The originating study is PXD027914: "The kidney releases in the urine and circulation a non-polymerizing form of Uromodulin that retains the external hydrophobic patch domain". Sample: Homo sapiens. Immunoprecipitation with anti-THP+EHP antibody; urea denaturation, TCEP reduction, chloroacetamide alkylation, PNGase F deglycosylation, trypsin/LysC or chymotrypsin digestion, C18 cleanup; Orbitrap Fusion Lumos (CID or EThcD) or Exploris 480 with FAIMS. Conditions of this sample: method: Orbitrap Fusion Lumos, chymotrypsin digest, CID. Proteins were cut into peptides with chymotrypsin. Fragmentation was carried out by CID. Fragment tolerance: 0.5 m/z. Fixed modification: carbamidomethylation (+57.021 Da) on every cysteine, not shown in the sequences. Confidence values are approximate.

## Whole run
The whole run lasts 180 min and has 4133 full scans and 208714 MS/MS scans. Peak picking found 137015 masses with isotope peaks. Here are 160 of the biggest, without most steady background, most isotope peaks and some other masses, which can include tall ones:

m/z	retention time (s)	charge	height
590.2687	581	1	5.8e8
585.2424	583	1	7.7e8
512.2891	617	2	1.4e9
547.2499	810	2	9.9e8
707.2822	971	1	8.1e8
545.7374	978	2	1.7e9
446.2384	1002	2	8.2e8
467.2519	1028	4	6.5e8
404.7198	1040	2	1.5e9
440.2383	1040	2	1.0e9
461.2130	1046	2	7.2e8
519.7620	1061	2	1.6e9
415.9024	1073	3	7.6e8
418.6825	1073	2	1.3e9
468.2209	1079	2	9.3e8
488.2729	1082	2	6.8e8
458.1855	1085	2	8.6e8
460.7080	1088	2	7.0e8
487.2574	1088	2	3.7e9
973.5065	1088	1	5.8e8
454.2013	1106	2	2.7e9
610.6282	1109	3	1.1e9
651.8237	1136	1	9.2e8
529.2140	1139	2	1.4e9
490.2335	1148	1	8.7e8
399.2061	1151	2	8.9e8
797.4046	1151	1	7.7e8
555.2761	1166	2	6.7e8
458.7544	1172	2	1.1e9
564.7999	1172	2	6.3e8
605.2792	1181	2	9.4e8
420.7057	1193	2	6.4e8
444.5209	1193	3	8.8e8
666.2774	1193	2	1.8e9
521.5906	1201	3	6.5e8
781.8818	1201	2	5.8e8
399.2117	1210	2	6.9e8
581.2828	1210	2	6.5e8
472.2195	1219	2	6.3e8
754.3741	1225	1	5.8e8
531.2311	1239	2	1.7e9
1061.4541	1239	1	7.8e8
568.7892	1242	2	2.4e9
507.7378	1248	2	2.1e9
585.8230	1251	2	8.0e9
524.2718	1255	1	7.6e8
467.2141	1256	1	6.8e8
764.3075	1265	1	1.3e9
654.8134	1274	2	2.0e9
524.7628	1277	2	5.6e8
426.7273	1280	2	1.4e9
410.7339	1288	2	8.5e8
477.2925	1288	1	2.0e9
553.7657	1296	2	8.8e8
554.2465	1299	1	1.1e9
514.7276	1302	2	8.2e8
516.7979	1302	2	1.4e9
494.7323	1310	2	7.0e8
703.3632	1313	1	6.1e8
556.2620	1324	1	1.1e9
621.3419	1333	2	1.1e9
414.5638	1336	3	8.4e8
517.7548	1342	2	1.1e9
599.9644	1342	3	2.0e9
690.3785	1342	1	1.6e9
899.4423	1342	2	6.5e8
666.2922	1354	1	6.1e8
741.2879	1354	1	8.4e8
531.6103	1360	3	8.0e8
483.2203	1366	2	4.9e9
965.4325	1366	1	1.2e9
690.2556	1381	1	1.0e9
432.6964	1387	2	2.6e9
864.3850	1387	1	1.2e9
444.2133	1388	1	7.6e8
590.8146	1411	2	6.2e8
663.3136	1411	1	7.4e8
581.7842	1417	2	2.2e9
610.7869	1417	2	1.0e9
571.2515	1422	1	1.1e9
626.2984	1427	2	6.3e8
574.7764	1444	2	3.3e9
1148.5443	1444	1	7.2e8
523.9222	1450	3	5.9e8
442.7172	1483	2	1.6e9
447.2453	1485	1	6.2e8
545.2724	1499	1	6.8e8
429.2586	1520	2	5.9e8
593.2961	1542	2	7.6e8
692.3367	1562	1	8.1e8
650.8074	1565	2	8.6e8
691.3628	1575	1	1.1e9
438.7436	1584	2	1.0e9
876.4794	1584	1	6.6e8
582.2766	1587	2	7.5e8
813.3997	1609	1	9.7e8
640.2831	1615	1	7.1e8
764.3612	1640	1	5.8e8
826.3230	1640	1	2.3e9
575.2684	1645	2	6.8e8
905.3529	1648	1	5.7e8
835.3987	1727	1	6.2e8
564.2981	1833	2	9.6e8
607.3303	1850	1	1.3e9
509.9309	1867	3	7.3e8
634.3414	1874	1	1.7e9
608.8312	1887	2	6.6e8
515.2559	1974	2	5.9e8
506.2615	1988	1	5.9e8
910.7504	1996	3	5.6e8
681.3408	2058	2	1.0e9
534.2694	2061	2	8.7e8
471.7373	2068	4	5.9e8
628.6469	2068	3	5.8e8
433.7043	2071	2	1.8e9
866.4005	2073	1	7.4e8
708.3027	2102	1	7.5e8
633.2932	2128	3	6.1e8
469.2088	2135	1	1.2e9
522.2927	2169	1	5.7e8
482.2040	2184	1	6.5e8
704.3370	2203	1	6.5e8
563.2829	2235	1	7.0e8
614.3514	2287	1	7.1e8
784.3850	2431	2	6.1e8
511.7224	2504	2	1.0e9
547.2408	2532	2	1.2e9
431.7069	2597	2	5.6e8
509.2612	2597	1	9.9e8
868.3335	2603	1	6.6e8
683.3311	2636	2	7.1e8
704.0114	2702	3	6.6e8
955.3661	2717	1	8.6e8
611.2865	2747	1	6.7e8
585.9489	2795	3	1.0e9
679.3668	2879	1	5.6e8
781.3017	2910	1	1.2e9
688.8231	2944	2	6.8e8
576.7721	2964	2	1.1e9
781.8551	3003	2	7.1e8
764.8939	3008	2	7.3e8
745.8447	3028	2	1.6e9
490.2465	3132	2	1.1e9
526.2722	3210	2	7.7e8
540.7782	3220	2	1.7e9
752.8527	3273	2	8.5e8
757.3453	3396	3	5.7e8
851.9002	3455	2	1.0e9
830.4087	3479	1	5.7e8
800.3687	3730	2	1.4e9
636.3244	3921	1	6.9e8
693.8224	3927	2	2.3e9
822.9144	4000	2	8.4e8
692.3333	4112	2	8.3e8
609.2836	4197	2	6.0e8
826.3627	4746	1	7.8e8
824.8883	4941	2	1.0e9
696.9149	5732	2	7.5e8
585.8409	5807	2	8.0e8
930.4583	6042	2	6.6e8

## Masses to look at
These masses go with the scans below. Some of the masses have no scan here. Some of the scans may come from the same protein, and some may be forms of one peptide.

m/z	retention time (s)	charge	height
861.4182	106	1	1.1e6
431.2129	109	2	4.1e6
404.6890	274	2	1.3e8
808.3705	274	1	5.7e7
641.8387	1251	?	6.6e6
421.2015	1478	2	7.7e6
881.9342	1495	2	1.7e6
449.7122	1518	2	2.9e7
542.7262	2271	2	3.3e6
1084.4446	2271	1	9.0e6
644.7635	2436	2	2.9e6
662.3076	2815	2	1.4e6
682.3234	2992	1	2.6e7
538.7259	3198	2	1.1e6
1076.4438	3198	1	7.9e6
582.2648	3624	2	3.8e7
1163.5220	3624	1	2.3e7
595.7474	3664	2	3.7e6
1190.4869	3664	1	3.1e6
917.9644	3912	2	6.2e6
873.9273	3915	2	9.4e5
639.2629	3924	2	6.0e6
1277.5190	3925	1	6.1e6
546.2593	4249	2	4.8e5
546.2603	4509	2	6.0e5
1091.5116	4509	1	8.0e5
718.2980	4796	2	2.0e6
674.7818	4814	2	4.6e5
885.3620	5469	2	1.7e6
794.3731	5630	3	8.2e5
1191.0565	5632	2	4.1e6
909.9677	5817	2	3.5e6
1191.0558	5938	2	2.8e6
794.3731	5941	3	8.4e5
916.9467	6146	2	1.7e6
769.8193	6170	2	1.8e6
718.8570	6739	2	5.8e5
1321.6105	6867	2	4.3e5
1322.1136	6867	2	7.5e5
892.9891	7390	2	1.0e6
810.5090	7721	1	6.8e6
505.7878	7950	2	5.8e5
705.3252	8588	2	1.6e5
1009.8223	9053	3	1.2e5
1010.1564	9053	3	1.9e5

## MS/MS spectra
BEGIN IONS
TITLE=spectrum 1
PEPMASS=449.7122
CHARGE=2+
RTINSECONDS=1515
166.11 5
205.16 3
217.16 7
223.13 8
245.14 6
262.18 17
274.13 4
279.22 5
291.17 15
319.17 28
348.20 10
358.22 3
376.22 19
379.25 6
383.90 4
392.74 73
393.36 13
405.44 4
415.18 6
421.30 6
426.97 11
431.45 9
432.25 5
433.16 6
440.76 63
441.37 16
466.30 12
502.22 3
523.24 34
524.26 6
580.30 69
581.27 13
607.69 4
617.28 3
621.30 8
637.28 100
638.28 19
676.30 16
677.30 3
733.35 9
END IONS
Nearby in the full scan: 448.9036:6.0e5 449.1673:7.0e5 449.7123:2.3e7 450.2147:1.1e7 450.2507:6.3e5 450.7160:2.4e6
Fragment annotation: y1 +F (166.11), y2 +G (223.13), y3 +R (379.25), y4 +S (466.30), y5 +G (523.24), y6 +G (580.30), y7 +G (637.28), y8 2+ +F (392.74), y9 2+ +G (421.30), b3 +GGF (262.18), b4 +G (319.17), b5 +G (376.22), b6 +G (433.16), b8 +SR (676.30), b9 +G (733.35), y2-H2O (205.16), b3-NH3 (245.14), b5-H2O (358.22), b6-H2O (415.18), b7-H2O (502.22), a4 (291.17), a5 (348.20), p-H2O 2+ (440.76), y5 isotope (524.26), y6 isotope (581.27), y7 isotope (638.28), b8 isotope (677.30)
Likeliest peptide: GGFGGGSRGF
P(correct): 0.80
Other contenders: GGFGGGSFRG (0.15)
The fragments do not clearly separate these candidates.
From: Keratin, type I cytoskeletal 9 (KRT9, P35527) (or a close relative), a common contaminant, if the peptide is right

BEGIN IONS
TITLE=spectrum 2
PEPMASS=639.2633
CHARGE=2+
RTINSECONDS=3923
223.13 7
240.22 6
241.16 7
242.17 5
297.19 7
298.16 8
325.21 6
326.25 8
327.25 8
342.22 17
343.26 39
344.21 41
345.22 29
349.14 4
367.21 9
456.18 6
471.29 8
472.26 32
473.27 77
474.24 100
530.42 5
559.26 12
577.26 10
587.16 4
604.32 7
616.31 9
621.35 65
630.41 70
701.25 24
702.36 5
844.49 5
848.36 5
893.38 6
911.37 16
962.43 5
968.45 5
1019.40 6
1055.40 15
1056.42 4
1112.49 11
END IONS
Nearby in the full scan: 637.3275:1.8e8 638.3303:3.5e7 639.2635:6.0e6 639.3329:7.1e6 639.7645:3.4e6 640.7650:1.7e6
Fragment annotation: y2 +GF (223.13), y4 +GS (367.21), y5 +Y (530.42), y6 +G (587.16), y8 +GG (701.25), y9 +F (848.36), y11 +GG (962.43), y12 +G (1019.40), b8 (577.26), b12 (911.37), b13 +G (968.45), b14 +S (1055.40), b15 +G (1112.49), y4-H2O (349.14), b4-H2O (241.16), b5-H2O (298.16), b8-H2O (559.26), b9-H2O (616.31), b12-H2O (893.38), p-H2O 2+ (630.41), y8 isotope (702.36), b14 isotope (1056.42)
Likeliest peptide: GGGSGGGFGGGYGSGF
P(correct): 0.99
From: Keratin, type I cytoskeletal 9 (KRT9, P35527) (or a close relative), a common contaminant

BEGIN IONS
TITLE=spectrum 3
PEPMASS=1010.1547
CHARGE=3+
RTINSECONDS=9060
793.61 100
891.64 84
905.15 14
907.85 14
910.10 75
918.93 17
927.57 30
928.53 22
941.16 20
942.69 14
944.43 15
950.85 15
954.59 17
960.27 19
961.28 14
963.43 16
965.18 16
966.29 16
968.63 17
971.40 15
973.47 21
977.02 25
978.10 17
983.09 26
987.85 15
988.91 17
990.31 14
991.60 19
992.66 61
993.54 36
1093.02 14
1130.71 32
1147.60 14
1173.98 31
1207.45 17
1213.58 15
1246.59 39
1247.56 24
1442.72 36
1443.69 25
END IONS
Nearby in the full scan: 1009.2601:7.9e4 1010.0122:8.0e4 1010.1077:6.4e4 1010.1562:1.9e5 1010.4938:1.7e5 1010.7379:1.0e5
Fragment annotation: y8 (927.57), y12 (1213.58), y15 2+ +PQF (793.61), y17 2+ +PV (891.64), y18 2+ +V (941.16), b9 (1147.60), b10 +V (1246.59), b12 +PV (1442.72), b15 2+ +PQF (907.85), b17 2+ +GG (965.18), y8 isotope (928.53), b10 isotope (1247.56), b12 isotope (1443.69)
Likeliest peptide: LDENYERINVPVPQFGGGDPADIIHDF selected as M+1
P(correct): 0.90
From: Integral membrane protein 2C (ITM2C, Q9NQX7)

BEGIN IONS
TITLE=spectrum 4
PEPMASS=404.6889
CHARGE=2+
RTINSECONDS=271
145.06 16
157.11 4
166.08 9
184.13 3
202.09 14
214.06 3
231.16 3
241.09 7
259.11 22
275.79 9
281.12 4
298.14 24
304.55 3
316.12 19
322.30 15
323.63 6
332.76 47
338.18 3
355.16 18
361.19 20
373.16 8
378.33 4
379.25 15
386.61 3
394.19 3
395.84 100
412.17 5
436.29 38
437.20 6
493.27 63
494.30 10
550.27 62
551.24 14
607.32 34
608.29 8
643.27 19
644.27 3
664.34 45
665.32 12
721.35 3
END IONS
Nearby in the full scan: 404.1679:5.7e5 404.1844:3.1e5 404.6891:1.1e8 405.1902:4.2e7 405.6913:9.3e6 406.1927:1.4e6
Fragment annotation: y1 +F (166.08), y2 +R (322.30), y3 +G (379.25), y4 +G (436.29), y5 +G (493.27), y6 +G (550.27), y6 2+ (275.79), y7 +G (607.32), y8 +G (664.34), y8 2+ (332.76), y9 +G (721.35), b2 +SG (145.06), b3 +G (202.09), b4 +G (259.11), b5 +G (316.12), b6 +G (373.16), b9 +GGR (643.27), b3-H2O (184.13), b4-H2O (241.09), b5-H2O (298.14), b6-H2O (355.16), b7-H2O (412.17), a4 (231.16), y3-H2O or y9 2+ (361.19), p-H2O 2+ (395.84), y4 isotope (437.20), y5 isotope (494.30), y6 isotope (551.24), y7 isotope (608.29), b9 isotope (644.27), y8 isotope (665.32)
Likeliest peptide: SGGGGGGGRF
P(correct): 0.99
From: Keratin, type I cytoskeletal 9 (KRT9, P35527) (or a close relative), a common contaminant

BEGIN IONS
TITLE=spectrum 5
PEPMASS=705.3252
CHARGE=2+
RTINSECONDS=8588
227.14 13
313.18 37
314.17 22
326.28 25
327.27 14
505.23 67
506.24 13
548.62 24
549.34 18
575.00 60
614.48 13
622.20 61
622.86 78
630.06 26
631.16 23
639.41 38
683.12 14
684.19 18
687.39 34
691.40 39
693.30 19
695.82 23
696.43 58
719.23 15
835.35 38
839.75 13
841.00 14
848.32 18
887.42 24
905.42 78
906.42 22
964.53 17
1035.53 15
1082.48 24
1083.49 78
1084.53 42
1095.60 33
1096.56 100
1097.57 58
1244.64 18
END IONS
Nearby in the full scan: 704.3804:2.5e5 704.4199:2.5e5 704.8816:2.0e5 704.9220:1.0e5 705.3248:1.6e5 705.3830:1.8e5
Fragment annotation: y4 (505.23), y5 +W (691.40), y7 +GS (835.35), y8 +E (964.53), y9 +A (1035.53), b5 (575.00), b7 +GS (719.23), b8 +W (905.42), b11 +PLE (1244.64), b8-H2O (887.42), p-H2O 2+ (696.43), y4 isotope (506.24), b8 isotope (906.42)
Likeliest peptide: TCLAEGSWPLEF
P(correct): 0.99
From: Protein sidekick-1 (SDK1, Q7Z5N4)

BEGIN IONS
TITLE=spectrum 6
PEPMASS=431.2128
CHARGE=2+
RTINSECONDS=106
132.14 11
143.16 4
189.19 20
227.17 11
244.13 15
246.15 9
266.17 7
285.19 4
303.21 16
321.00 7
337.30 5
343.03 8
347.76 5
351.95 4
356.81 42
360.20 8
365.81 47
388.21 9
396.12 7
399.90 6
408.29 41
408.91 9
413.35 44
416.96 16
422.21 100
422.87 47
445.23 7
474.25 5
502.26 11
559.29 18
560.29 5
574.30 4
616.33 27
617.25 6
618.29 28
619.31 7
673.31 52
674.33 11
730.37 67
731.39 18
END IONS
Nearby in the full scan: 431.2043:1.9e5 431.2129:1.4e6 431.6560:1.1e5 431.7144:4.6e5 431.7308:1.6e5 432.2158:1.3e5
Fragment annotation: y1 +L (132.14), y2 +G (189.19), y3 +G (246.15), y9 (618.29), b2 +SR (244.13), b4 +SG (388.21), b5 +G (445.23), b6 +G (502.26), b7 +G (559.29), b8 +G (616.33), b9 +G (673.31), b10 +G (730.37), b10 2+ (365.81), y4-H2O (285.19), b2-NH3 (227.17), y4 or a3 (303.21), p-H2O 2+ (422.21), b7 isotope (560.29), b8 isotope (617.25), y9 isotope (619.31), b9 isotope (674.33), b10 isotope (731.39)
Likeliest peptide: SRSGGGGGGGL
P(correct): 0.99
From: Keratin, type I cytoskeletal 9 (KRT9, P35527) (or a close relative), a common contaminant

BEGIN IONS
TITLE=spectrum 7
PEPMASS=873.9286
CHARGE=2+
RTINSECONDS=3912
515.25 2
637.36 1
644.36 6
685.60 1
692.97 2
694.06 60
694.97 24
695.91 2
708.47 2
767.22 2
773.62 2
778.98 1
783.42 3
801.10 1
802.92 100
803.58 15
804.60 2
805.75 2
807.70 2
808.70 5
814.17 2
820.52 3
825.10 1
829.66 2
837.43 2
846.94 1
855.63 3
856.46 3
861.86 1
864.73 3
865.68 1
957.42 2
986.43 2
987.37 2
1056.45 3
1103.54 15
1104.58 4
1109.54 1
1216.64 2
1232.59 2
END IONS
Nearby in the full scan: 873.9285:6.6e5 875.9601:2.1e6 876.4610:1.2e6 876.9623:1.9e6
Fragment annotation: y11 or b11 (1103.54)
Likeliest peptide: VCEAALPGSAFEPARAT
P(correct): 0.85
From: Protein sidekick-1 (SDK1, Q7Z5N4)

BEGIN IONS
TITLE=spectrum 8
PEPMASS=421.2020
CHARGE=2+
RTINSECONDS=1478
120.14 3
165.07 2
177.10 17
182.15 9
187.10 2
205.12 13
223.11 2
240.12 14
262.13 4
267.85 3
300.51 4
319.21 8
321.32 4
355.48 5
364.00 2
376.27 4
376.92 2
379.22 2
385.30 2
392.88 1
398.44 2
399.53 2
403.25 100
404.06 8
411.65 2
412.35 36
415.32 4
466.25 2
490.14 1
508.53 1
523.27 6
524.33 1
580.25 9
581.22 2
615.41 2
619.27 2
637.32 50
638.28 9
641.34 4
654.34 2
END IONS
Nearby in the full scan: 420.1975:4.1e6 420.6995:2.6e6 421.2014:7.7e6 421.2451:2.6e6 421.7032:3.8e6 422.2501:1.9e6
Fragment annotation: y3 +FRG (379.22), y4 +S (466.25), y5 +G (523.27), y6 +G (580.25), y7 +G (637.32), b2 +GF (205.12), b3 +G (262.13), b5 +GG (376.27), y7-H2O (619.27), b2-H2O (187.10), a2 (177.10), p-H2O 2+ (412.35), imm. F (120.14), y5 isotope (524.33), y6 isotope (581.22), y7 isotope (638.28)
Likeliest peptide: GFGGGSFRG
P(correct): 0.65
Other contenders: GFGGGSRGF (0.20)
The fragments do not clearly separate these candidates.

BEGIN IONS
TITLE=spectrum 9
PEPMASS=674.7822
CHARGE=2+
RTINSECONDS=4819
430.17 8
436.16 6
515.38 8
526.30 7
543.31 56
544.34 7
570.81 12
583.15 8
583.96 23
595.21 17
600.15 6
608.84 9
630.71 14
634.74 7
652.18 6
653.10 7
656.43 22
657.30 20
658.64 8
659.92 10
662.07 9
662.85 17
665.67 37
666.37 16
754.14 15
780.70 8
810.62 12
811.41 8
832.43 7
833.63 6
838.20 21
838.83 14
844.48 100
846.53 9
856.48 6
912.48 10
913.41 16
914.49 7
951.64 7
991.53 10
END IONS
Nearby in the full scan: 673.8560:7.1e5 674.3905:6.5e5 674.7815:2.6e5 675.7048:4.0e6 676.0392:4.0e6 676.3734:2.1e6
Fragment annotation: y8 (595.21), y11 +GGF (856.48), y12 +G (913.41), b5 (436.16), b9 (754.14), p-H2O 2+ (665.67), y12 isotope (914.49)
Likeliest peptide: SSGGFGGGFGGGSGGGF
P(correct): 0.45
Other contenders: GGSFGGGSFGGGSFGGG (0.40)
The fragments do not clearly separate these candidates.
From: Keratin, type I cytoskeletal 9 (KRT9, P35527) (or a close relative), a common contaminant, if the peptide is right

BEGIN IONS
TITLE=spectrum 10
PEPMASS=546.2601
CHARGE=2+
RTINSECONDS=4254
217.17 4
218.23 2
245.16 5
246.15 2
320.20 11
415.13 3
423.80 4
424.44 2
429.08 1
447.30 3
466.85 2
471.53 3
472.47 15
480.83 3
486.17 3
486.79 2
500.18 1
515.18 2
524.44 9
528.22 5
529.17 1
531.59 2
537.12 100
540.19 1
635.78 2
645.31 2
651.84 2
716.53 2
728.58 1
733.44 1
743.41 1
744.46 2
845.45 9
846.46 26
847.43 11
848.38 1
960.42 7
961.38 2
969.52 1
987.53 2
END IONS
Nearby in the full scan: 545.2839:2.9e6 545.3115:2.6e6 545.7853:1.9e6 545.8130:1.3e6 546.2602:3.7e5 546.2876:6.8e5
Fragment annotation: b6 (447.30), b13 (960.42), b7-H2O (486.17), p-H2O 2+ (537.12), b13 isotope (961.38)
Likeliest peptide: GFGGGAGGGDGGIL
P(correct): 0.90
From: Keratin, type I cytoskeletal 9 (KRT9, P35527) (or a close relative), a common contaminant

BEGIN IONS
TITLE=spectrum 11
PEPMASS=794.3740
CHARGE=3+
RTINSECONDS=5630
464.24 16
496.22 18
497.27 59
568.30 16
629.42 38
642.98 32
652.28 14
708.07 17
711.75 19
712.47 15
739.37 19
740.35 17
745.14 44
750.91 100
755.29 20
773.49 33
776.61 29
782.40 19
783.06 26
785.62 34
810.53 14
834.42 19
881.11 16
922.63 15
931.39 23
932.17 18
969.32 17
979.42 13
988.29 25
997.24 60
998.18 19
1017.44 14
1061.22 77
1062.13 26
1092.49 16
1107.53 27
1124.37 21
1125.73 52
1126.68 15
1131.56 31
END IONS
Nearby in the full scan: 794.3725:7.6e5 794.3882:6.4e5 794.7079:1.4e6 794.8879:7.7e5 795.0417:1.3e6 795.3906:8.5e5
Fragment annotation: y13 2+ (739.37), b14 (1017.44), b17 2+ +LTA (652.28), b19 2+ +NE (773.49), b21 2+ +KS (881.11), b22 2+ +T (931.39), b23 2+ +M (997.24), b24 2+ +Q (1061.22), b25 2+ +E (1125.73), b17-H2O 2+ (642.98), b22-H2O 2+ (922.63)
Likeliest peptide: GGFGGGAGGGDGGILTANEKSTMQEL
P(correct): 0.90
From: Keratin, type I cytoskeletal 9 (KRT9, P35527) (or a close relative), a common contaminant

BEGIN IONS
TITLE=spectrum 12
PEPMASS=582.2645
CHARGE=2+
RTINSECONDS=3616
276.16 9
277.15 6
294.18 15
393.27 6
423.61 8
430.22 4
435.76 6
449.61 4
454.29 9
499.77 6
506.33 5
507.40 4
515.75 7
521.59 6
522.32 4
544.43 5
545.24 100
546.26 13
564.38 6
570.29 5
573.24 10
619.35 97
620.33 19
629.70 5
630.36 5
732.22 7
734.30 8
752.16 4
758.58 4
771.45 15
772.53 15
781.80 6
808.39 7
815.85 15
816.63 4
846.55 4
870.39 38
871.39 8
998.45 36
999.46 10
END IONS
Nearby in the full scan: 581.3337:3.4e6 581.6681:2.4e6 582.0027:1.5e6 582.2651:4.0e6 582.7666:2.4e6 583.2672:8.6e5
Fragment annotation: y2 +QF (294.18), y3 +V (393.27), y4 +E (522.32), y5 +P (619.35), y6 +D (734.30), b4 (430.22), b5 +D (545.24), b7 +PE (771.45), b8 +V (870.39), b9 +Q (998.45), y2-H2O (276.16), p-H2O 2+ (573.24), b5 isotope (546.26), y5 isotope (620.33), b8 isotope (871.39), b9 isotope (999.46)
Likeliest peptide: VSQDDPEVQF
P(correct): 0.99

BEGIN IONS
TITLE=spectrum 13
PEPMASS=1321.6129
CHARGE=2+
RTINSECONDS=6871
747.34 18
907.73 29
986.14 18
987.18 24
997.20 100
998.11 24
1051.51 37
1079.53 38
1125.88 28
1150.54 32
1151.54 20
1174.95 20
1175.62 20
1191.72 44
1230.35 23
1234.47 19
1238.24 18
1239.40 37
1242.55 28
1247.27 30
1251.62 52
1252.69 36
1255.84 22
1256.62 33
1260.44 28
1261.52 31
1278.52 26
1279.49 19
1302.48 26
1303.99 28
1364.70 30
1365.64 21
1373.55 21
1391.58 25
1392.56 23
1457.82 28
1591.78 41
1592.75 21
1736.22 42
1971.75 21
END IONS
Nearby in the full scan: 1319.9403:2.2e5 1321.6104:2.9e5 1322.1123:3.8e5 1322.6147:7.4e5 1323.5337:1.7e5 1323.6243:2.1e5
Fragment annotation: y9 (1079.53), y10 +A (1150.54), y11 +T (1251.62), y12 +L (1364.70), y15 +GGI (1591.78), b14 (1051.51), b17 +GGI (1278.52), b18 +L (1391.58), b10-H2O (747.34), b18-H2O (1373.55), y10 isotope (1151.54), y11 isotope (1252.69), b17 isotope (1279.49), y12 isotope (1365.64), b18 isotope (1392.56), y15 isotope (1592.75)
Likeliest peptide: GGFGGFGGGAGGGDGGILTANEKSTMQEL
P(correct): 0.90
From: Keratin, type I cytoskeletal 9 (KRT9, P35527) (or a close relative), a common contaminant

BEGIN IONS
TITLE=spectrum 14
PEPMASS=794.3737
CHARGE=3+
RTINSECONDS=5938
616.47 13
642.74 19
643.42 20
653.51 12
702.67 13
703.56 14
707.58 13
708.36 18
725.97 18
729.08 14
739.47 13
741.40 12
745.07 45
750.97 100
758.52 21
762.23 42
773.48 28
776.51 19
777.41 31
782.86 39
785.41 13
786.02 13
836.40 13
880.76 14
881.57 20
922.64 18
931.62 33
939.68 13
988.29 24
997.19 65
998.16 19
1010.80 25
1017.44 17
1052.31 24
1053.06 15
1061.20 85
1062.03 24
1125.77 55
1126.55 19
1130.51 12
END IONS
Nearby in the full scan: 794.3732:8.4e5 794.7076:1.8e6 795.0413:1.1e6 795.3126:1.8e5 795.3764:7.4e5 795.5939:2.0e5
The same precursor as scan 11, but 5 min later. Shared peaks include that scan's b14, b19 2+, b22 2+, b23 2+, b24 2+, b25 2+ and y13 2+.
Fragment annotation: y6 (708.36), y7 +K (836.40), y13 2+ (739.47), y19 2+ (939.68), b14 (1017.44), b15 +L (1130.51), b16 2+ +T (616.47), b19 2+ +ANE (773.48), b22 2+ +KST (931.62), b23 2+ +M (997.19), b24 2+ +Q (1061.20), b25 2+ +E (1125.77)
Likeliest peptide: GGFGGGAGGGDGGILTANEKSTMQEL
P(correct): 0.90
From: Keratin, type I cytoskeletal 9 (KRT9, P35527) (or a close relative), a common contaminant

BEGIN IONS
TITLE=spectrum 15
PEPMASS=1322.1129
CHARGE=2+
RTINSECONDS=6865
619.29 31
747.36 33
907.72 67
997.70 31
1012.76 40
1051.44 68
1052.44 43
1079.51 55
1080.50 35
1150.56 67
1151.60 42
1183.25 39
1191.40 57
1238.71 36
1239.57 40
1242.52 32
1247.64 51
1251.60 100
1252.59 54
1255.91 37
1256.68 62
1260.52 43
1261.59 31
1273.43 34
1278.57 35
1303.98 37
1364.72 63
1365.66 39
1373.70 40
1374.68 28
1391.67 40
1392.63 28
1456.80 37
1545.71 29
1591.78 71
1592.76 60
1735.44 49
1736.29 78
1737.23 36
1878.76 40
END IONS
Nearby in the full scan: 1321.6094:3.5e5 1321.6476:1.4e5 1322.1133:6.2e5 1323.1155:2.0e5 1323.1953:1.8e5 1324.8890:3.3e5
Fragment annotation: y9 (1079.51), y10 +A (1150.56), y11 +T (1251.60), y12 +L (1364.72), y15 +GGI (1591.78), b14 (1051.44), b17 +GGI (1278.57), b18 +L (1391.67), b8-H2O (619.29), b10-H2O (747.36), b17-H2O (1260.52), b20-H2O (1545.71), b14 isotope (1052.44), y9 isotope (1080.50), y10 isotope (1151.60), y11 isotope (1252.59), b17-H2O isotope (1261.59), y12 isotope (1365.66), b18 isotope (1392.63), y15 isotope (1592.76)
Likeliest peptide: GGFGGFGGGAGGGDGGILTANEKSTMQEL selected as M+1
P(correct): 0.85
From: Keratin, type I cytoskeletal 9 (KRT9, P35527) (or a close relative), a common contaminant

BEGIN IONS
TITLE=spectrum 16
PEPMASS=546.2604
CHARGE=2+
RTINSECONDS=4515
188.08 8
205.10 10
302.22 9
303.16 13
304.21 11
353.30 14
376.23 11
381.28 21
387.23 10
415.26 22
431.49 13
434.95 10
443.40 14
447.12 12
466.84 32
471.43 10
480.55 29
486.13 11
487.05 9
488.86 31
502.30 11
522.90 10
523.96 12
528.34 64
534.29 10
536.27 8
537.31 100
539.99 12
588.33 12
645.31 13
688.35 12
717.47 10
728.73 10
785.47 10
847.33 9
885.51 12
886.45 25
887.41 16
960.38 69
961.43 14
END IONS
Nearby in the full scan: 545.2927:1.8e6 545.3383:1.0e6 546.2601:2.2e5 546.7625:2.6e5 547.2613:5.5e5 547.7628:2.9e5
Fragment annotation: y3 +GIL (302.22), y7 (588.33), y8 +G (645.31), y12 (887.41), b2 +GF (205.10), b5 +GGG (376.23), b6 +A (447.12), b12 (847.33), b13 +I (960.38), b7-H2O (486.13), p-H2O 2+ (537.31), b13 isotope (961.43)
Likeliest peptide: GFGGGAGGGDGGIL
P(correct): 0.99
From: Keratin, type I cytoskeletal 9 (KRT9, P35527) (or a close relative), a common contaminant

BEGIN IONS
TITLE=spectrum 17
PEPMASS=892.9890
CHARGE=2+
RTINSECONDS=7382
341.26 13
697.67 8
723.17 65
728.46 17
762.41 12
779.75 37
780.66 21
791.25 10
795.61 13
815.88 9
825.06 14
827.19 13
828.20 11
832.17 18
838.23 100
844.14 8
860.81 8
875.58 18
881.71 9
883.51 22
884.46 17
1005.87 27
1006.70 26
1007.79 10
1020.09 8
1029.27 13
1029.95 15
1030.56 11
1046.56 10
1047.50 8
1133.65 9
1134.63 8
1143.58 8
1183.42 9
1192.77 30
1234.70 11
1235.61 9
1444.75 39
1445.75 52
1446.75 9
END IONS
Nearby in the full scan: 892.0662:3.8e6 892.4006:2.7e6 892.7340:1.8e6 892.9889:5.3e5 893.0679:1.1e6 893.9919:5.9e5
Fragment annotation: y7 (883.51), y8 +Y (1046.56), y9 +S (1133.65), y12 +PIT (1444.75), y12 2+ (723.17), y13 2+ +L (779.75), b3 +NLL (341.26), b14 2+ (791.25), y14-H2O 2+ (827.19), y10 or b11-H2O (1234.70), y8 isotope (1047.50)
Likeliest peptide: NLLPITSYPRPQVTW
P(correct): 0.99
From: Protein sidekick-1 (SDK1, Q7Z5N4)

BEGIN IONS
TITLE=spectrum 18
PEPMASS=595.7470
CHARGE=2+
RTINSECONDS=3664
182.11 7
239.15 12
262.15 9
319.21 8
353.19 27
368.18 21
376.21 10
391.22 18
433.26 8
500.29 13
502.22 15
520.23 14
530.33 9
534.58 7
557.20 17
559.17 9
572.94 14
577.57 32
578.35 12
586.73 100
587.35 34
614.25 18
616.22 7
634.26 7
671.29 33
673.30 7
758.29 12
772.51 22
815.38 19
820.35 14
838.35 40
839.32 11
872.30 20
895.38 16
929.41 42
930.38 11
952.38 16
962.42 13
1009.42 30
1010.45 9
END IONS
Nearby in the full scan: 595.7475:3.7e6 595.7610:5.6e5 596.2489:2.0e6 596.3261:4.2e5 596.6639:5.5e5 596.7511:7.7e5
Fragment annotation: y1 +Y (182.11), y2 +G (239.15), y4 +GG (353.19), y5 +F (500.29), y6 +G (557.20), y7 +G (614.25), y8 +G (671.29), y9 +S (758.29), y10 +G (815.38), y11 +G (872.30), y12 +G (929.41), b3 +GGF (262.15), b4 +G (319.21), b5 +G (376.21), b6 +G (433.26), b7 +S (520.23), b9 +GG (634.26), b11 +GF (838.35), b12 +G (895.38), b13 +G (952.38), b14 +G (1009.42), b7-H2O (502.22), b8-H2O (559.17), b9-H2O (616.22), b10-H2O (673.30), b11-H2O (820.35), p-H2O 2+ (586.73), b11 isotope (839.32), y12 isotope (930.38), b14 isotope (1010.45)
Likeliest peptide: GGFGGGSGGGFGGGY
P(correct): 0.99
From: Keratin, type I cytoskeletal 9 (KRT9, P35527) (or a close relative), a common contaminant

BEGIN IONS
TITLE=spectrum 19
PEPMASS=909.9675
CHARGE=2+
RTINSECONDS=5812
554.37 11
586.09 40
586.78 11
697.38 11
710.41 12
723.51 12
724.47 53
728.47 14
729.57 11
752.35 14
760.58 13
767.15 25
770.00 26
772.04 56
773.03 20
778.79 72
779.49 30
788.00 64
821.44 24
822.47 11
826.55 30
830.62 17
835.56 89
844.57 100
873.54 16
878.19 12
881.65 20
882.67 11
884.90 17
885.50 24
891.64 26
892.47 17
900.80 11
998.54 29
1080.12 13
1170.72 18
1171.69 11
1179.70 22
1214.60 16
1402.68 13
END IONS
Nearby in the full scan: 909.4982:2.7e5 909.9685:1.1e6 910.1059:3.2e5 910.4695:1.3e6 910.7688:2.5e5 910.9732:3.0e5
Fragment annotation: y8 (821.44), b6 (697.38), b9 +TTV (998.54), b11 +TD (1214.60), b13 +GM (1402.68), b15 2+ +TA (788.00), b16 2+ +I (844.57), a5 (554.37), p-H2O 2+ (900.80), y8 isotope (822.47)
Likeliest peptide: TQRPVDTTVTDGMTAIL
P(correct): 0.90
From: Protein sidekick-1 (SDK1, Q7Z5N4)

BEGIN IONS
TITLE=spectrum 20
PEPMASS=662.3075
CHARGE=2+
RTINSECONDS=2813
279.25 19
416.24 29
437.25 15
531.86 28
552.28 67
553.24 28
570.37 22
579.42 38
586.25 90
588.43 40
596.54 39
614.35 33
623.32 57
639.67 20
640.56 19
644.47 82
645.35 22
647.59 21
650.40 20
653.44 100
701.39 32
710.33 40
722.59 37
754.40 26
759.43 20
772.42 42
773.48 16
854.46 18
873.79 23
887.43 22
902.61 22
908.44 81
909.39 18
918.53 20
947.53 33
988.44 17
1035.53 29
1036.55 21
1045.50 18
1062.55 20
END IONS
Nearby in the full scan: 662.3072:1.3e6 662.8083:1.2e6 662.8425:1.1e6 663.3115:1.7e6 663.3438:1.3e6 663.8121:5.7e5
Fragment annotation: y2 +PY (279.25), y4 +TG (437.25), y5 +D (552.28), y6 +A (623.32), y7 +S (710.33), y9 +PT (908.44), b4 (416.24), b6 +PT (614.35), b7 +S (701.39), b8 +A (772.42), b9 +D (887.43), b10 +T (988.44), b11 +G (1045.50), b8-H2O (754.40), p-H2O 2+ (653.44), y5 isotope (553.24), b8 isotope (773.48), y9 isotope (909.39)
Likeliest peptide: TISNPTSADTGPY
P(correct): 0.99
From: Protein sidekick-1 (SDK1, Q7Z5N4)

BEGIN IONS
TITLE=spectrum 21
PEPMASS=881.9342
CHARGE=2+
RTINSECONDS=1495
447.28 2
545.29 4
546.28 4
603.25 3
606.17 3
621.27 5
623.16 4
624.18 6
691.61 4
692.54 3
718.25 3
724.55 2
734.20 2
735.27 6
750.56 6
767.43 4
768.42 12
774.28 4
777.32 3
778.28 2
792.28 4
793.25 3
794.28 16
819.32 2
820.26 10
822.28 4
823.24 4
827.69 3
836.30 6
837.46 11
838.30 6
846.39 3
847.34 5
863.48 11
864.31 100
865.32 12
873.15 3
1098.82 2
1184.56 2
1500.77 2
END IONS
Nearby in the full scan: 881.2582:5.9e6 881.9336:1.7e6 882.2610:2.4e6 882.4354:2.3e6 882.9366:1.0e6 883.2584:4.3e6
Fragment annotation: y7 (822.28), y14 2+ (768.42), b11 (1184.56), b14 +KTS (1500.77), b6-H2O (623.16), b6-NH3 (624.18), p-H2O 2+ (873.15)
Likeliest peptide: VQAVNEKN[Deamidated]GENKTSPF
P(correct): 0.40
Other contenders: VQAVNEKNGEN[Deamidated]KTSPF (0.20); VQAVN[Deamidated]EKNGENKTSPF (0.05)
The fragments leave the site open.
From: Protein sidekick-1 (SDK1, Q7Z5N4), if the peptide is right

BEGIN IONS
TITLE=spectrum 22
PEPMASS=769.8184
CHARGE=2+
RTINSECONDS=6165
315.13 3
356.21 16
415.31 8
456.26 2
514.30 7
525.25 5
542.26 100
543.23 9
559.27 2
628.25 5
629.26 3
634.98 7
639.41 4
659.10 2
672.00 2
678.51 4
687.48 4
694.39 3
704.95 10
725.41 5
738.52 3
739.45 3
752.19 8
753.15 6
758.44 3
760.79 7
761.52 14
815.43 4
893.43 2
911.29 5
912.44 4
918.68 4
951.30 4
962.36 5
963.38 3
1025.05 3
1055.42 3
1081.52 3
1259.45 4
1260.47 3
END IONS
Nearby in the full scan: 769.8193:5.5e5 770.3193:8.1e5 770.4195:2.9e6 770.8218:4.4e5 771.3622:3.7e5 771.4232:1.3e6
Compared with scan 2, the neutral mass is about 261.11 Da heavier. Recurring here: that scan's b12 and b14. Shifted by that mass: scan 2's y4 to 628.25 (y7 here), y8 to 962.36 (y11 here).
Fragment annotation: y7 (628.25), y11 (962.36), b12 (911.29), b14 +GS (1055.42), b16 +GF (1259.45), b6-NH3 (356.21), b8-H2O (559.27), b12-H2O (893.43), p-H2O 2+ (760.79), y7 isotope (629.26), y11 isotope (963.38), b16 isotope (1260.47)
Likeliest peptide: GGGSGGGFGGGYGSGFGGF
P(correct): 0.60
From: Keratin, type I cytoskeletal 9 (KRT9, P35527) (or a close relative), a common contaminant, if the peptide is right

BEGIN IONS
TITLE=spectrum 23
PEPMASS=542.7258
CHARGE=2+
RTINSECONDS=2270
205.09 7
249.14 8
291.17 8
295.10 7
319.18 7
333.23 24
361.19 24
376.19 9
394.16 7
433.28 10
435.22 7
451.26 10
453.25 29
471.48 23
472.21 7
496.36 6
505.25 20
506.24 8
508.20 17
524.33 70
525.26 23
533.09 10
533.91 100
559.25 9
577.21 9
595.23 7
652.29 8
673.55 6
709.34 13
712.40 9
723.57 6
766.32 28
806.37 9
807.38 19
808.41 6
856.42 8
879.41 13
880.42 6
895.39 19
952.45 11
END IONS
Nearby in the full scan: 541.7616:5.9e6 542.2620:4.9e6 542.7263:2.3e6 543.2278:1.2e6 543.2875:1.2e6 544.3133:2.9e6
Fragment annotation: y5 (394.16), y6 +G (451.26), y7 +G (508.20), y8 +S (595.23), y9 +G (652.29), y10 +G (709.34), y11 +G (766.32), b5 (376.19), b6 +G (433.28), b8 +GS (577.21), b12 (895.39), b13 +G (952.45), b7-H2O (472.21), b8-H2O (559.25), a4 (291.17), p-H2O 2+ (533.91)
Likeliest peptide: GGGFGGGSGGGFGGG
P(correct): 0.99
From: Keratin, type I cytoskeletal 9 (KRT9, P35527) (or a close relative), a common contaminant

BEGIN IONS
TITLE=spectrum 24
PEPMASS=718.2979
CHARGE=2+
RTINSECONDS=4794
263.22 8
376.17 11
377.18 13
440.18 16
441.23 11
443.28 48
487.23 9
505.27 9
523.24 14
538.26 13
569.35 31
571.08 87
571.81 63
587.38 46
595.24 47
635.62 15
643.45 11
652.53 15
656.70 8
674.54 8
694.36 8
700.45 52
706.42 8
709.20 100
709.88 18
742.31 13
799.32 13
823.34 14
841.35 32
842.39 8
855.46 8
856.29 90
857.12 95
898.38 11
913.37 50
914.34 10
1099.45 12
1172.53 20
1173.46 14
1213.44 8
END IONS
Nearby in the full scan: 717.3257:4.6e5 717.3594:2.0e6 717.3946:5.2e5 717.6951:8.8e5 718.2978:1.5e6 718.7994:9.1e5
Fragment annotation: y7 (538.26), y8 +G (595.24), y9 +F (742.31), y10 +G (799.32), y11 +G (856.29), y12 +G (913.37), b5 (376.17), b6 +F (523.24), b9 +GGG (694.36), b10 +F (841.35), b11 +G (898.38), b14 +GGS (1099.45), b16 +GG (1213.44), y3-NH3 (263.22), b6-H2O (505.27), b10-H2O (823.34), p-H2O 2+ (709.20), b10 isotope (842.39), y12 isotope (914.34)
Likeliest peptide: SSSGGFGGGFGGGSGGGF
P(correct): 0.99
From: Keratin, type I cytoskeletal 9 (KRT9, P35527) (or a close relative), a common contaminant

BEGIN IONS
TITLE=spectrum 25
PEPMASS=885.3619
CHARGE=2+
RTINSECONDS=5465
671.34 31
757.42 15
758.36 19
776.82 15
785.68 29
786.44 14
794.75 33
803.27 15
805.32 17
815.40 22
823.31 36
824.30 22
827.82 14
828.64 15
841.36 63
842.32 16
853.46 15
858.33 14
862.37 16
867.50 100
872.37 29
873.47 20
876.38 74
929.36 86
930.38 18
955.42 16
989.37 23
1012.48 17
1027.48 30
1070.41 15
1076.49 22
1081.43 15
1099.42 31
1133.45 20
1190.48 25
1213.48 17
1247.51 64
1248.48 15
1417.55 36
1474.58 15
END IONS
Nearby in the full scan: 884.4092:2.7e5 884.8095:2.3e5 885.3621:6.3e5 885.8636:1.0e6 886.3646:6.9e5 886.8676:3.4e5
Relative to scan 24, this peptide measures about 334.13 Da heavier. Shared peaks include that scan's b10, b14 and b16. Shifted by that mass: scan 24's y7 to 872.37 (y11 here), y8 to 929.36 (y12 here), y9 to 1076.49 (y13 here), y10 to 1133.45 (y14 here), y11 to 1190.48 (y15 here).
Fragment annotation: y8 (671.34), y9 +S (758.36), y10 +G (815.40), y11 +G (872.37), y12 +G (929.36), y13 +F (1076.49), y14 +G (1133.45), y15 +G (1190.48), y16 +G (1247.51), b10 (841.36), b12 +GG (955.42), b13 +G (1012.48), b14 +S (1099.42), b16 +GG (1213.48), b18 +GF (1417.55), b19 +G (1474.58), b10-H2O (823.31), b14-H2O (1081.43), p-H2O 2+ (876.38), b10-H2O isotope (824.30), b10 isotope (842.32), y11 isotope (873.47), y12 isotope (930.38), y16 isotope (1248.48)
Likeliest peptide: SSSGGFGGGFGGGSGGGFGGGY
P(correct): 0.99
From: Keratin, type I cytoskeletal 9 (KRT9, P35527) (or a close relative), a common contaminant

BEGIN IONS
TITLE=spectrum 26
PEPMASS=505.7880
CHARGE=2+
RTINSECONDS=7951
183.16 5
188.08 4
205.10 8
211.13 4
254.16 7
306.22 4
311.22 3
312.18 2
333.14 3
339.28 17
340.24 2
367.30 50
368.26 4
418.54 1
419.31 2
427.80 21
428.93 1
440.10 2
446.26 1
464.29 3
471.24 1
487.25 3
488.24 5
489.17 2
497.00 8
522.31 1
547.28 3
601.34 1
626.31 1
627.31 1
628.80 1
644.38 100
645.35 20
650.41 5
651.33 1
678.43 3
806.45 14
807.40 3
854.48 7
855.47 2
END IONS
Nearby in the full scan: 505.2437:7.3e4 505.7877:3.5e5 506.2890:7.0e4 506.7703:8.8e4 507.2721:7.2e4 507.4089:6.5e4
Fragment annotation: y1 +W (205.10), y2 +Q (333.14), y5 +PTL (644.38), y7 +PL (854.48), b3 +GVP (254.16), b4 +L (367.30), b5 +P (464.29), b7 +TL (678.43), b8 +Q (806.45), y1-NH3 (188.08), a4 (339.28), a7 (650.41), p-H2O 2+ (497.00), b4 isotope (368.26), y5 isotope (645.35), b8 isotope (807.40), y7 isotope (855.47)
Likeliest peptide: GVPLPTLQW
P(correct): 0.99
From: Protein sidekick-1 (SDK1, Q7Z5N4)

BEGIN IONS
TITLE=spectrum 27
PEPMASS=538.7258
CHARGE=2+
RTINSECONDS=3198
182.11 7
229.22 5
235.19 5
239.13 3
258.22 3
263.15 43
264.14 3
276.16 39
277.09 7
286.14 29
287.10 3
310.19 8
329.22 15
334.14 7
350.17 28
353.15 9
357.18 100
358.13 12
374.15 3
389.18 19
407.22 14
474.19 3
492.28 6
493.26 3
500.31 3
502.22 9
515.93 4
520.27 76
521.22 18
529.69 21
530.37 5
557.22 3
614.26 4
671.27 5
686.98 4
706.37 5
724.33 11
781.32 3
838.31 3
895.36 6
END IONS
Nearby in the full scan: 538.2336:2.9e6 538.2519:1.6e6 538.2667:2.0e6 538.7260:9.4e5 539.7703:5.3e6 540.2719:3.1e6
Compared with scan 18, the neutral mass is about 114.04 Da lighter. Recurring here: scan 18's y1, y2, y4, y5, y6, y7 and y8. Moved by the same mass: scan 18's b9 to 520.27 (b7 here), b11 to 724.33 (b9 here), b12 to 781.32 (b10 here), b13 to 838.31 (b11 here), b14 to 895.36 (b12 here).
Fragment annotation: y1 +Y (182.11), y2 +G (239.13), y4 +GG (353.15), y5 +F (500.31), y6 +G (557.22), y7 +G (614.26), y8 +G (671.27), b7 (520.27), b9 +GF (724.33), b10 +G (781.32), b11 +G (838.31), b12 +G (895.36), b5-NH3 (389.18), b7-H2O (502.22), b9-H2O (706.37), a7 (492.28), p-H2O 2+ (529.69), b7 isotope (521.22)
Likeliest peptide: FGGGSGGGFGGGY
P(correct): 0.99
From: Keratin, type I cytoskeletal 9 (KRT9, P35527) (or a close relative), a common contaminant

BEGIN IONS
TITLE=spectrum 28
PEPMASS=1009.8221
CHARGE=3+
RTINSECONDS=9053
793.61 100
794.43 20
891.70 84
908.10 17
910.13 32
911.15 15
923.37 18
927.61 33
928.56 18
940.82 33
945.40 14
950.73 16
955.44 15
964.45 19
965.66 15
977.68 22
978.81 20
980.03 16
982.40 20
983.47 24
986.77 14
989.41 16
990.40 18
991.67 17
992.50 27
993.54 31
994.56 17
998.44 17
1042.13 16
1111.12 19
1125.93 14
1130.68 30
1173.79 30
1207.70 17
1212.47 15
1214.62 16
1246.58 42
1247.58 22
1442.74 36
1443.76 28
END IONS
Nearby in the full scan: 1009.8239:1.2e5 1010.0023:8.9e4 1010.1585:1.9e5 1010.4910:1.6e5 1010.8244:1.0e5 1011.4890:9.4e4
Fragment annotation: y8 (927.61), y15 2+ (793.61), y17 2+ +PV (891.70), y18 2+ +V (940.82), y19 2+ +N (998.44), b10 (1246.58), b12 +PV (1442.74), b15 2+ +PQF (908.10), b18 2+ +GGG (993.54), y8 isotope (928.56), b10 isotope (1247.58), b12 isotope (1443.76)
Likeliest peptide: LDENYERINVPVPQFGGGDPADIIHDF
P(correct): 0.90
From: Integral membrane protein 2C (ITM2C, Q9NQX7)

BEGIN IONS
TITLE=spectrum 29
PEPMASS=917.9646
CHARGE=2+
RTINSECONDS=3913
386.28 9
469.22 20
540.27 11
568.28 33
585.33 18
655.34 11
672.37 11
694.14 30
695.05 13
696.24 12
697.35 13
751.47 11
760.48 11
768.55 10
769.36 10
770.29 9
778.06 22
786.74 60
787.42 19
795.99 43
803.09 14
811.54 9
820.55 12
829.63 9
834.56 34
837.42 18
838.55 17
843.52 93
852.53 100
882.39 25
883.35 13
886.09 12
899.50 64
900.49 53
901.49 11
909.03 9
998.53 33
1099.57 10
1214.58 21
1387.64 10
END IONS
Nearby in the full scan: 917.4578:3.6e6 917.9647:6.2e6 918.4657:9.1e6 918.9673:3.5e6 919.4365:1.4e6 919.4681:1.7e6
Against scan 19, the neutral mass is about 15.99 Da heavier. Shared peaks include scan 19's b6, b9 and b11. Moved by the same mass, divided by the ion's charge: that scan's b15 2+ to 795.99, b16 2+ to 852.53, y8 to 837.42.
Fragment annotation: y8 (837.42), b3 +TQR (386.28), b6 +PVD (697.35), b8 +TT (899.50), b9 +V (998.53), b10 +T (1099.57), b11 +D (1214.58), b14 2+ +GM[Oxidation]T (760.48), b15 2+ +A (795.99), b16 2+ +I (852.53), b8-NH3 (882.39), p-H2O 2+ (909.03), b8-NH3 isotope (883.35)
Likeliest peptide: TQRPVDTTVTDGM[Oxidation]TAIL
P(correct): 0.99
From: Protein sidekick-1 (SDK1, Q7Z5N4)

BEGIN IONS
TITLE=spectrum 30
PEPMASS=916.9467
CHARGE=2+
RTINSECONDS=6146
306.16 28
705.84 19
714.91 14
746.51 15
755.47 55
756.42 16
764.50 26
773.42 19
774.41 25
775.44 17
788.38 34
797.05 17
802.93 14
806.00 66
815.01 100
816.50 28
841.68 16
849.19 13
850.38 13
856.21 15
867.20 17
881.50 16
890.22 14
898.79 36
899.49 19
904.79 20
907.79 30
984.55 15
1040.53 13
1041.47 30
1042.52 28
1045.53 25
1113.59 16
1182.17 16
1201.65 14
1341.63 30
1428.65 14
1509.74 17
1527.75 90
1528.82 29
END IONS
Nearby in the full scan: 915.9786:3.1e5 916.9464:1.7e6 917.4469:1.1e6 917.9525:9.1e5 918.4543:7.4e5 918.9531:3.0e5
Fragment annotation: y2 +TW (306.16), y9 (1045.53), y10 +R (1201.65), b7 (788.38), b9 +PV (984.55), b10 +E (1113.59), b12 +DL (1341.63), b13 +S (1428.65), b13 2+ (714.91), b14 +V (1527.75), b14 2+ (764.50), b15 2+ +T (815.01), b14-H2O (1509.74), b14-H2O 2+ (755.47), b15-H2O 2+ (806.00), p-H2O 2+ (907.79), b14 isotope (1528.82)
Likeliest peptide: ECIASARPVEDLSVTW
P(correct): 0.99
From: Protein sidekick-1 (SDK1, Q7Z5N4)

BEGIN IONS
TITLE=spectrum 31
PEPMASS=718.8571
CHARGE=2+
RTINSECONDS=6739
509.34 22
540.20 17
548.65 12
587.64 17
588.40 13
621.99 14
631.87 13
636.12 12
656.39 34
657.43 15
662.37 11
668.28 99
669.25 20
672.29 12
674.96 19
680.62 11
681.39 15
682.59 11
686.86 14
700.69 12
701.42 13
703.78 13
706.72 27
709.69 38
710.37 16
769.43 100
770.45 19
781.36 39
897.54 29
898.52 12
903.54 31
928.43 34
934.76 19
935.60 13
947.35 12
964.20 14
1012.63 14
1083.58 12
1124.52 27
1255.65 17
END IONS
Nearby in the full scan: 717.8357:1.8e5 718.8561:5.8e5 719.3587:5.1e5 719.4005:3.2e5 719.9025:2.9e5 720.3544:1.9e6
Fragment annotation: y5 (540.20), y6 +Q (668.28), y7 +I (781.36), y8 +F (928.43), y10 +PV (1124.52), b5 (509.34), b6 +F (656.39), b7 +I (769.43), b8 +Q (897.54), b9 +D (1012.63), b10 +A (1083.58), b12 +GN[Deamidated] (1255.65), p-H2O 2+ (709.69), b6 isotope (657.43), y6 isotope (669.25), b7 isotope (770.45), b8 isotope (898.52)
Likeliest peptide: QIAPVFIQDAGN[Deamidated]Y
P(correct): 0.95
From: Protein sidekick-1 (SDK1, Q7Z5N4)

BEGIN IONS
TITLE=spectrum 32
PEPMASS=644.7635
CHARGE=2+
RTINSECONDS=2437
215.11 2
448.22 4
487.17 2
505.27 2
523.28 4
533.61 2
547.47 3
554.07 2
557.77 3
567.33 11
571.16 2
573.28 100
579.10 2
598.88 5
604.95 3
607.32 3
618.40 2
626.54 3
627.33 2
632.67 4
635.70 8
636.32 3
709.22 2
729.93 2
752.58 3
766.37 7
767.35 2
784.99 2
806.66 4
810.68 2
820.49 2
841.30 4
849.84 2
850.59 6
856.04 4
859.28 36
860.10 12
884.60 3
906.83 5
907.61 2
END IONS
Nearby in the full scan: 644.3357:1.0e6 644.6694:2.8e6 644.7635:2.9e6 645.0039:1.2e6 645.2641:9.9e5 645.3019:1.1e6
Against scan 24, this peptide measures about 147.07 Da lighter. The peaks in common include scan 24's b6 and b10. Moved by the same mass: that scan's y8 to 448.22 (y7 here), y12 to 766.37 (y11 here).
Fragment annotation: y7 (448.22), y11 (766.37), b6 (523.28), b10 (841.30), p-H2O 2+ (635.70), y11 isotope (767.35)
Likeliest peptide: SSSGGFGGGFGGGSGGG
P(correct): 0.60
From: Keratin, type I cytoskeletal 9 (KRT9, P35527) (or a close relative), a common contaminant, if the peptide is right

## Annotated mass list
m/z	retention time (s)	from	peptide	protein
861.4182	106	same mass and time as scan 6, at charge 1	SRSGGGGGGGL	KRT9 (or a close relative), a contaminant
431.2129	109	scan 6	SRSGGGGGGGL	KRT9 (or a close relative), a contaminant
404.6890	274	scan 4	SGGGGGGGRF	KRT9 (or a close relative), a contaminant
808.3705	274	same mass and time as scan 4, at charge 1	SGGGGGGGRF	KRT9 (or a close relative), a contaminant
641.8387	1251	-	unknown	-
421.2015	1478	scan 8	GFGGGSFRG (uncertain)	-
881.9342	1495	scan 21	VQAVNEKN[Deamidated]GENKTSPF (only a guess)	SDK1, if the peptide is right
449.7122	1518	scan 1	GGFGGGSRGF (uncertain)	KRT9 (or a close relative), a contaminant, if the peptide is right
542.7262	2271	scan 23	GGGFGGGSGGGFGGG	KRT9 (or a close relative), a contaminant
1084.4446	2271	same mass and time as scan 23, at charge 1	GGGFGGGSGGGFGGG	KRT9 (or a close relative), a contaminant
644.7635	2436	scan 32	SSSGGFGGGFGGGSGGG (uncertain)	KRT9 (or a close relative), a contaminant, if the peptide is right
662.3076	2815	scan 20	TISNPTSADTGPY	SDK1
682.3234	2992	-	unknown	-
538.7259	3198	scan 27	FGGGSGGGFGGGY	KRT9 (or a close relative), a contaminant
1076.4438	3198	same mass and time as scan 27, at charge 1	FGGGSGGGFGGGY	KRT9 (or a close relative), a contaminant
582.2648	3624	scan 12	VSQDDPEVQF	-
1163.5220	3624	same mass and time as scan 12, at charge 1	VSQDDPEVQF	-
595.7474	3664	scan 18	GGFGGGSGGGFGGGY	KRT9 (or a close relative), a contaminant
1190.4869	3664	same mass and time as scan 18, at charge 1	GGFGGGSGGGFGGGY	KRT9 (or a close relative), a contaminant
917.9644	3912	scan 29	TQRPVDTTVTDGM[Oxidation]TAIL	SDK1
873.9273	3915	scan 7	VCEAALPGSAFEPARAT	SDK1
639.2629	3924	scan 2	GGGSGGGFGGGYGSGF	KRT9 (or a close relative), a contaminant
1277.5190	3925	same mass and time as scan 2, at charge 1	GGGSGGGFGGGYGSGF	KRT9 (or a close relative), a contaminant
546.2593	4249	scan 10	GFGGGAGGGDGGIL	KRT9 (or a close relative), a contaminant
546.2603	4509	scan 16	GFGGGAGGGDGGIL	KRT9 (or a close relative), a contaminant
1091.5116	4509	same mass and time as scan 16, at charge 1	GFGGGAGGGDGGIL	KRT9 (or a close relative), a contaminant
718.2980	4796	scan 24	SSSGGFGGGFGGGSGGGF	KRT9 (or a close relative), a contaminant
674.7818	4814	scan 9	SSGGFGGGFGGGSGGGF (only a guess)	KRT9 (or a close relative), a contaminant, if the peptide is right
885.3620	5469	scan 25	SSSGGFGGGFGGGSGGGFGGGY	KRT9 (or a close relative), a contaminant
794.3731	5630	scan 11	GGFGGGAGGGDGGILTANEKSTMQEL	KRT9 (or a close relative), a contaminant
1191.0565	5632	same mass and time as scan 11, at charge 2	GGFGGGAGGGDGGILTANEKSTMQEL	KRT9 (or a close relative), a contaminant
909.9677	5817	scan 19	TQRPVDTTVTDGMTAIL	SDK1
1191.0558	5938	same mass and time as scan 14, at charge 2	GGFGGGAGGGDGGILTANEKSTMQEL	KRT9 (or a close relative), a contaminant
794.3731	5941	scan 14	GGFGGGAGGGDGGILTANEKSTMQEL	KRT9 (or a close relative), a contaminant
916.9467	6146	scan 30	ECIASARPVEDLSVTW	SDK1
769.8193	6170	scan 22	GGGSGGGFGGGYGSGFGGF (uncertain)	KRT9 (or a close relative), a contaminant, if the peptide is right
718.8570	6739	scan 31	QIAPVFIQDAGN[Deamidated]Y	SDK1
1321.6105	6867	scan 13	GGFGGFGGGAGGGDGGILTANEKSTMQEL	KRT9 (or a close relative), a contaminant
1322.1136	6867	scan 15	GGFGGFGGGAGGGDGGILTANEKSTMQEL selected as M+1	KRT9 (or a close relative), a contaminant
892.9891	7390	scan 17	NLLPITSYPRPQVTW	SDK1
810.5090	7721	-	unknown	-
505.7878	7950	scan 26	GVPLPTLQW	SDK1
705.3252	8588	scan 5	TCLAEGSWPLEF	SDK1
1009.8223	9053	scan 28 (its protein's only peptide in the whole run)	LDENYERINVPVPQFGGGDPADIIHDF	ITM2C (rests on one peptide)
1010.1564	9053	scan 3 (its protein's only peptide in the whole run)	LDENYERINVPVPQFGGGDPADIIHDF selected as M+1	ITM2C (rests on one peptide)

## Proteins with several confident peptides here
- Scans 2, 4, 6, 10, 11, 13, 14, 15, 16, 18, 23, 24, 25 and 27: 11 peptides of Keratin, type I cytoskeletal 9 (KRT9, P35527), a common contaminant. These scans cover residues 12-22, 38-47 and 106-160 of its 623 residues. Scans 1, 9, 22 and 32 may belong here too.
- Scans 5, 7, 17, 19, 20, 26, 29, 30 and 31: 8 peptides of Protein sidekick-1 (SDK1, Q7Z5N4). These scans cover residues 125-136, 211-225, 314-329, 348-377, 412-420, 483-499 and 539-551 of its 2213 residues. Scan 21 may belong here too.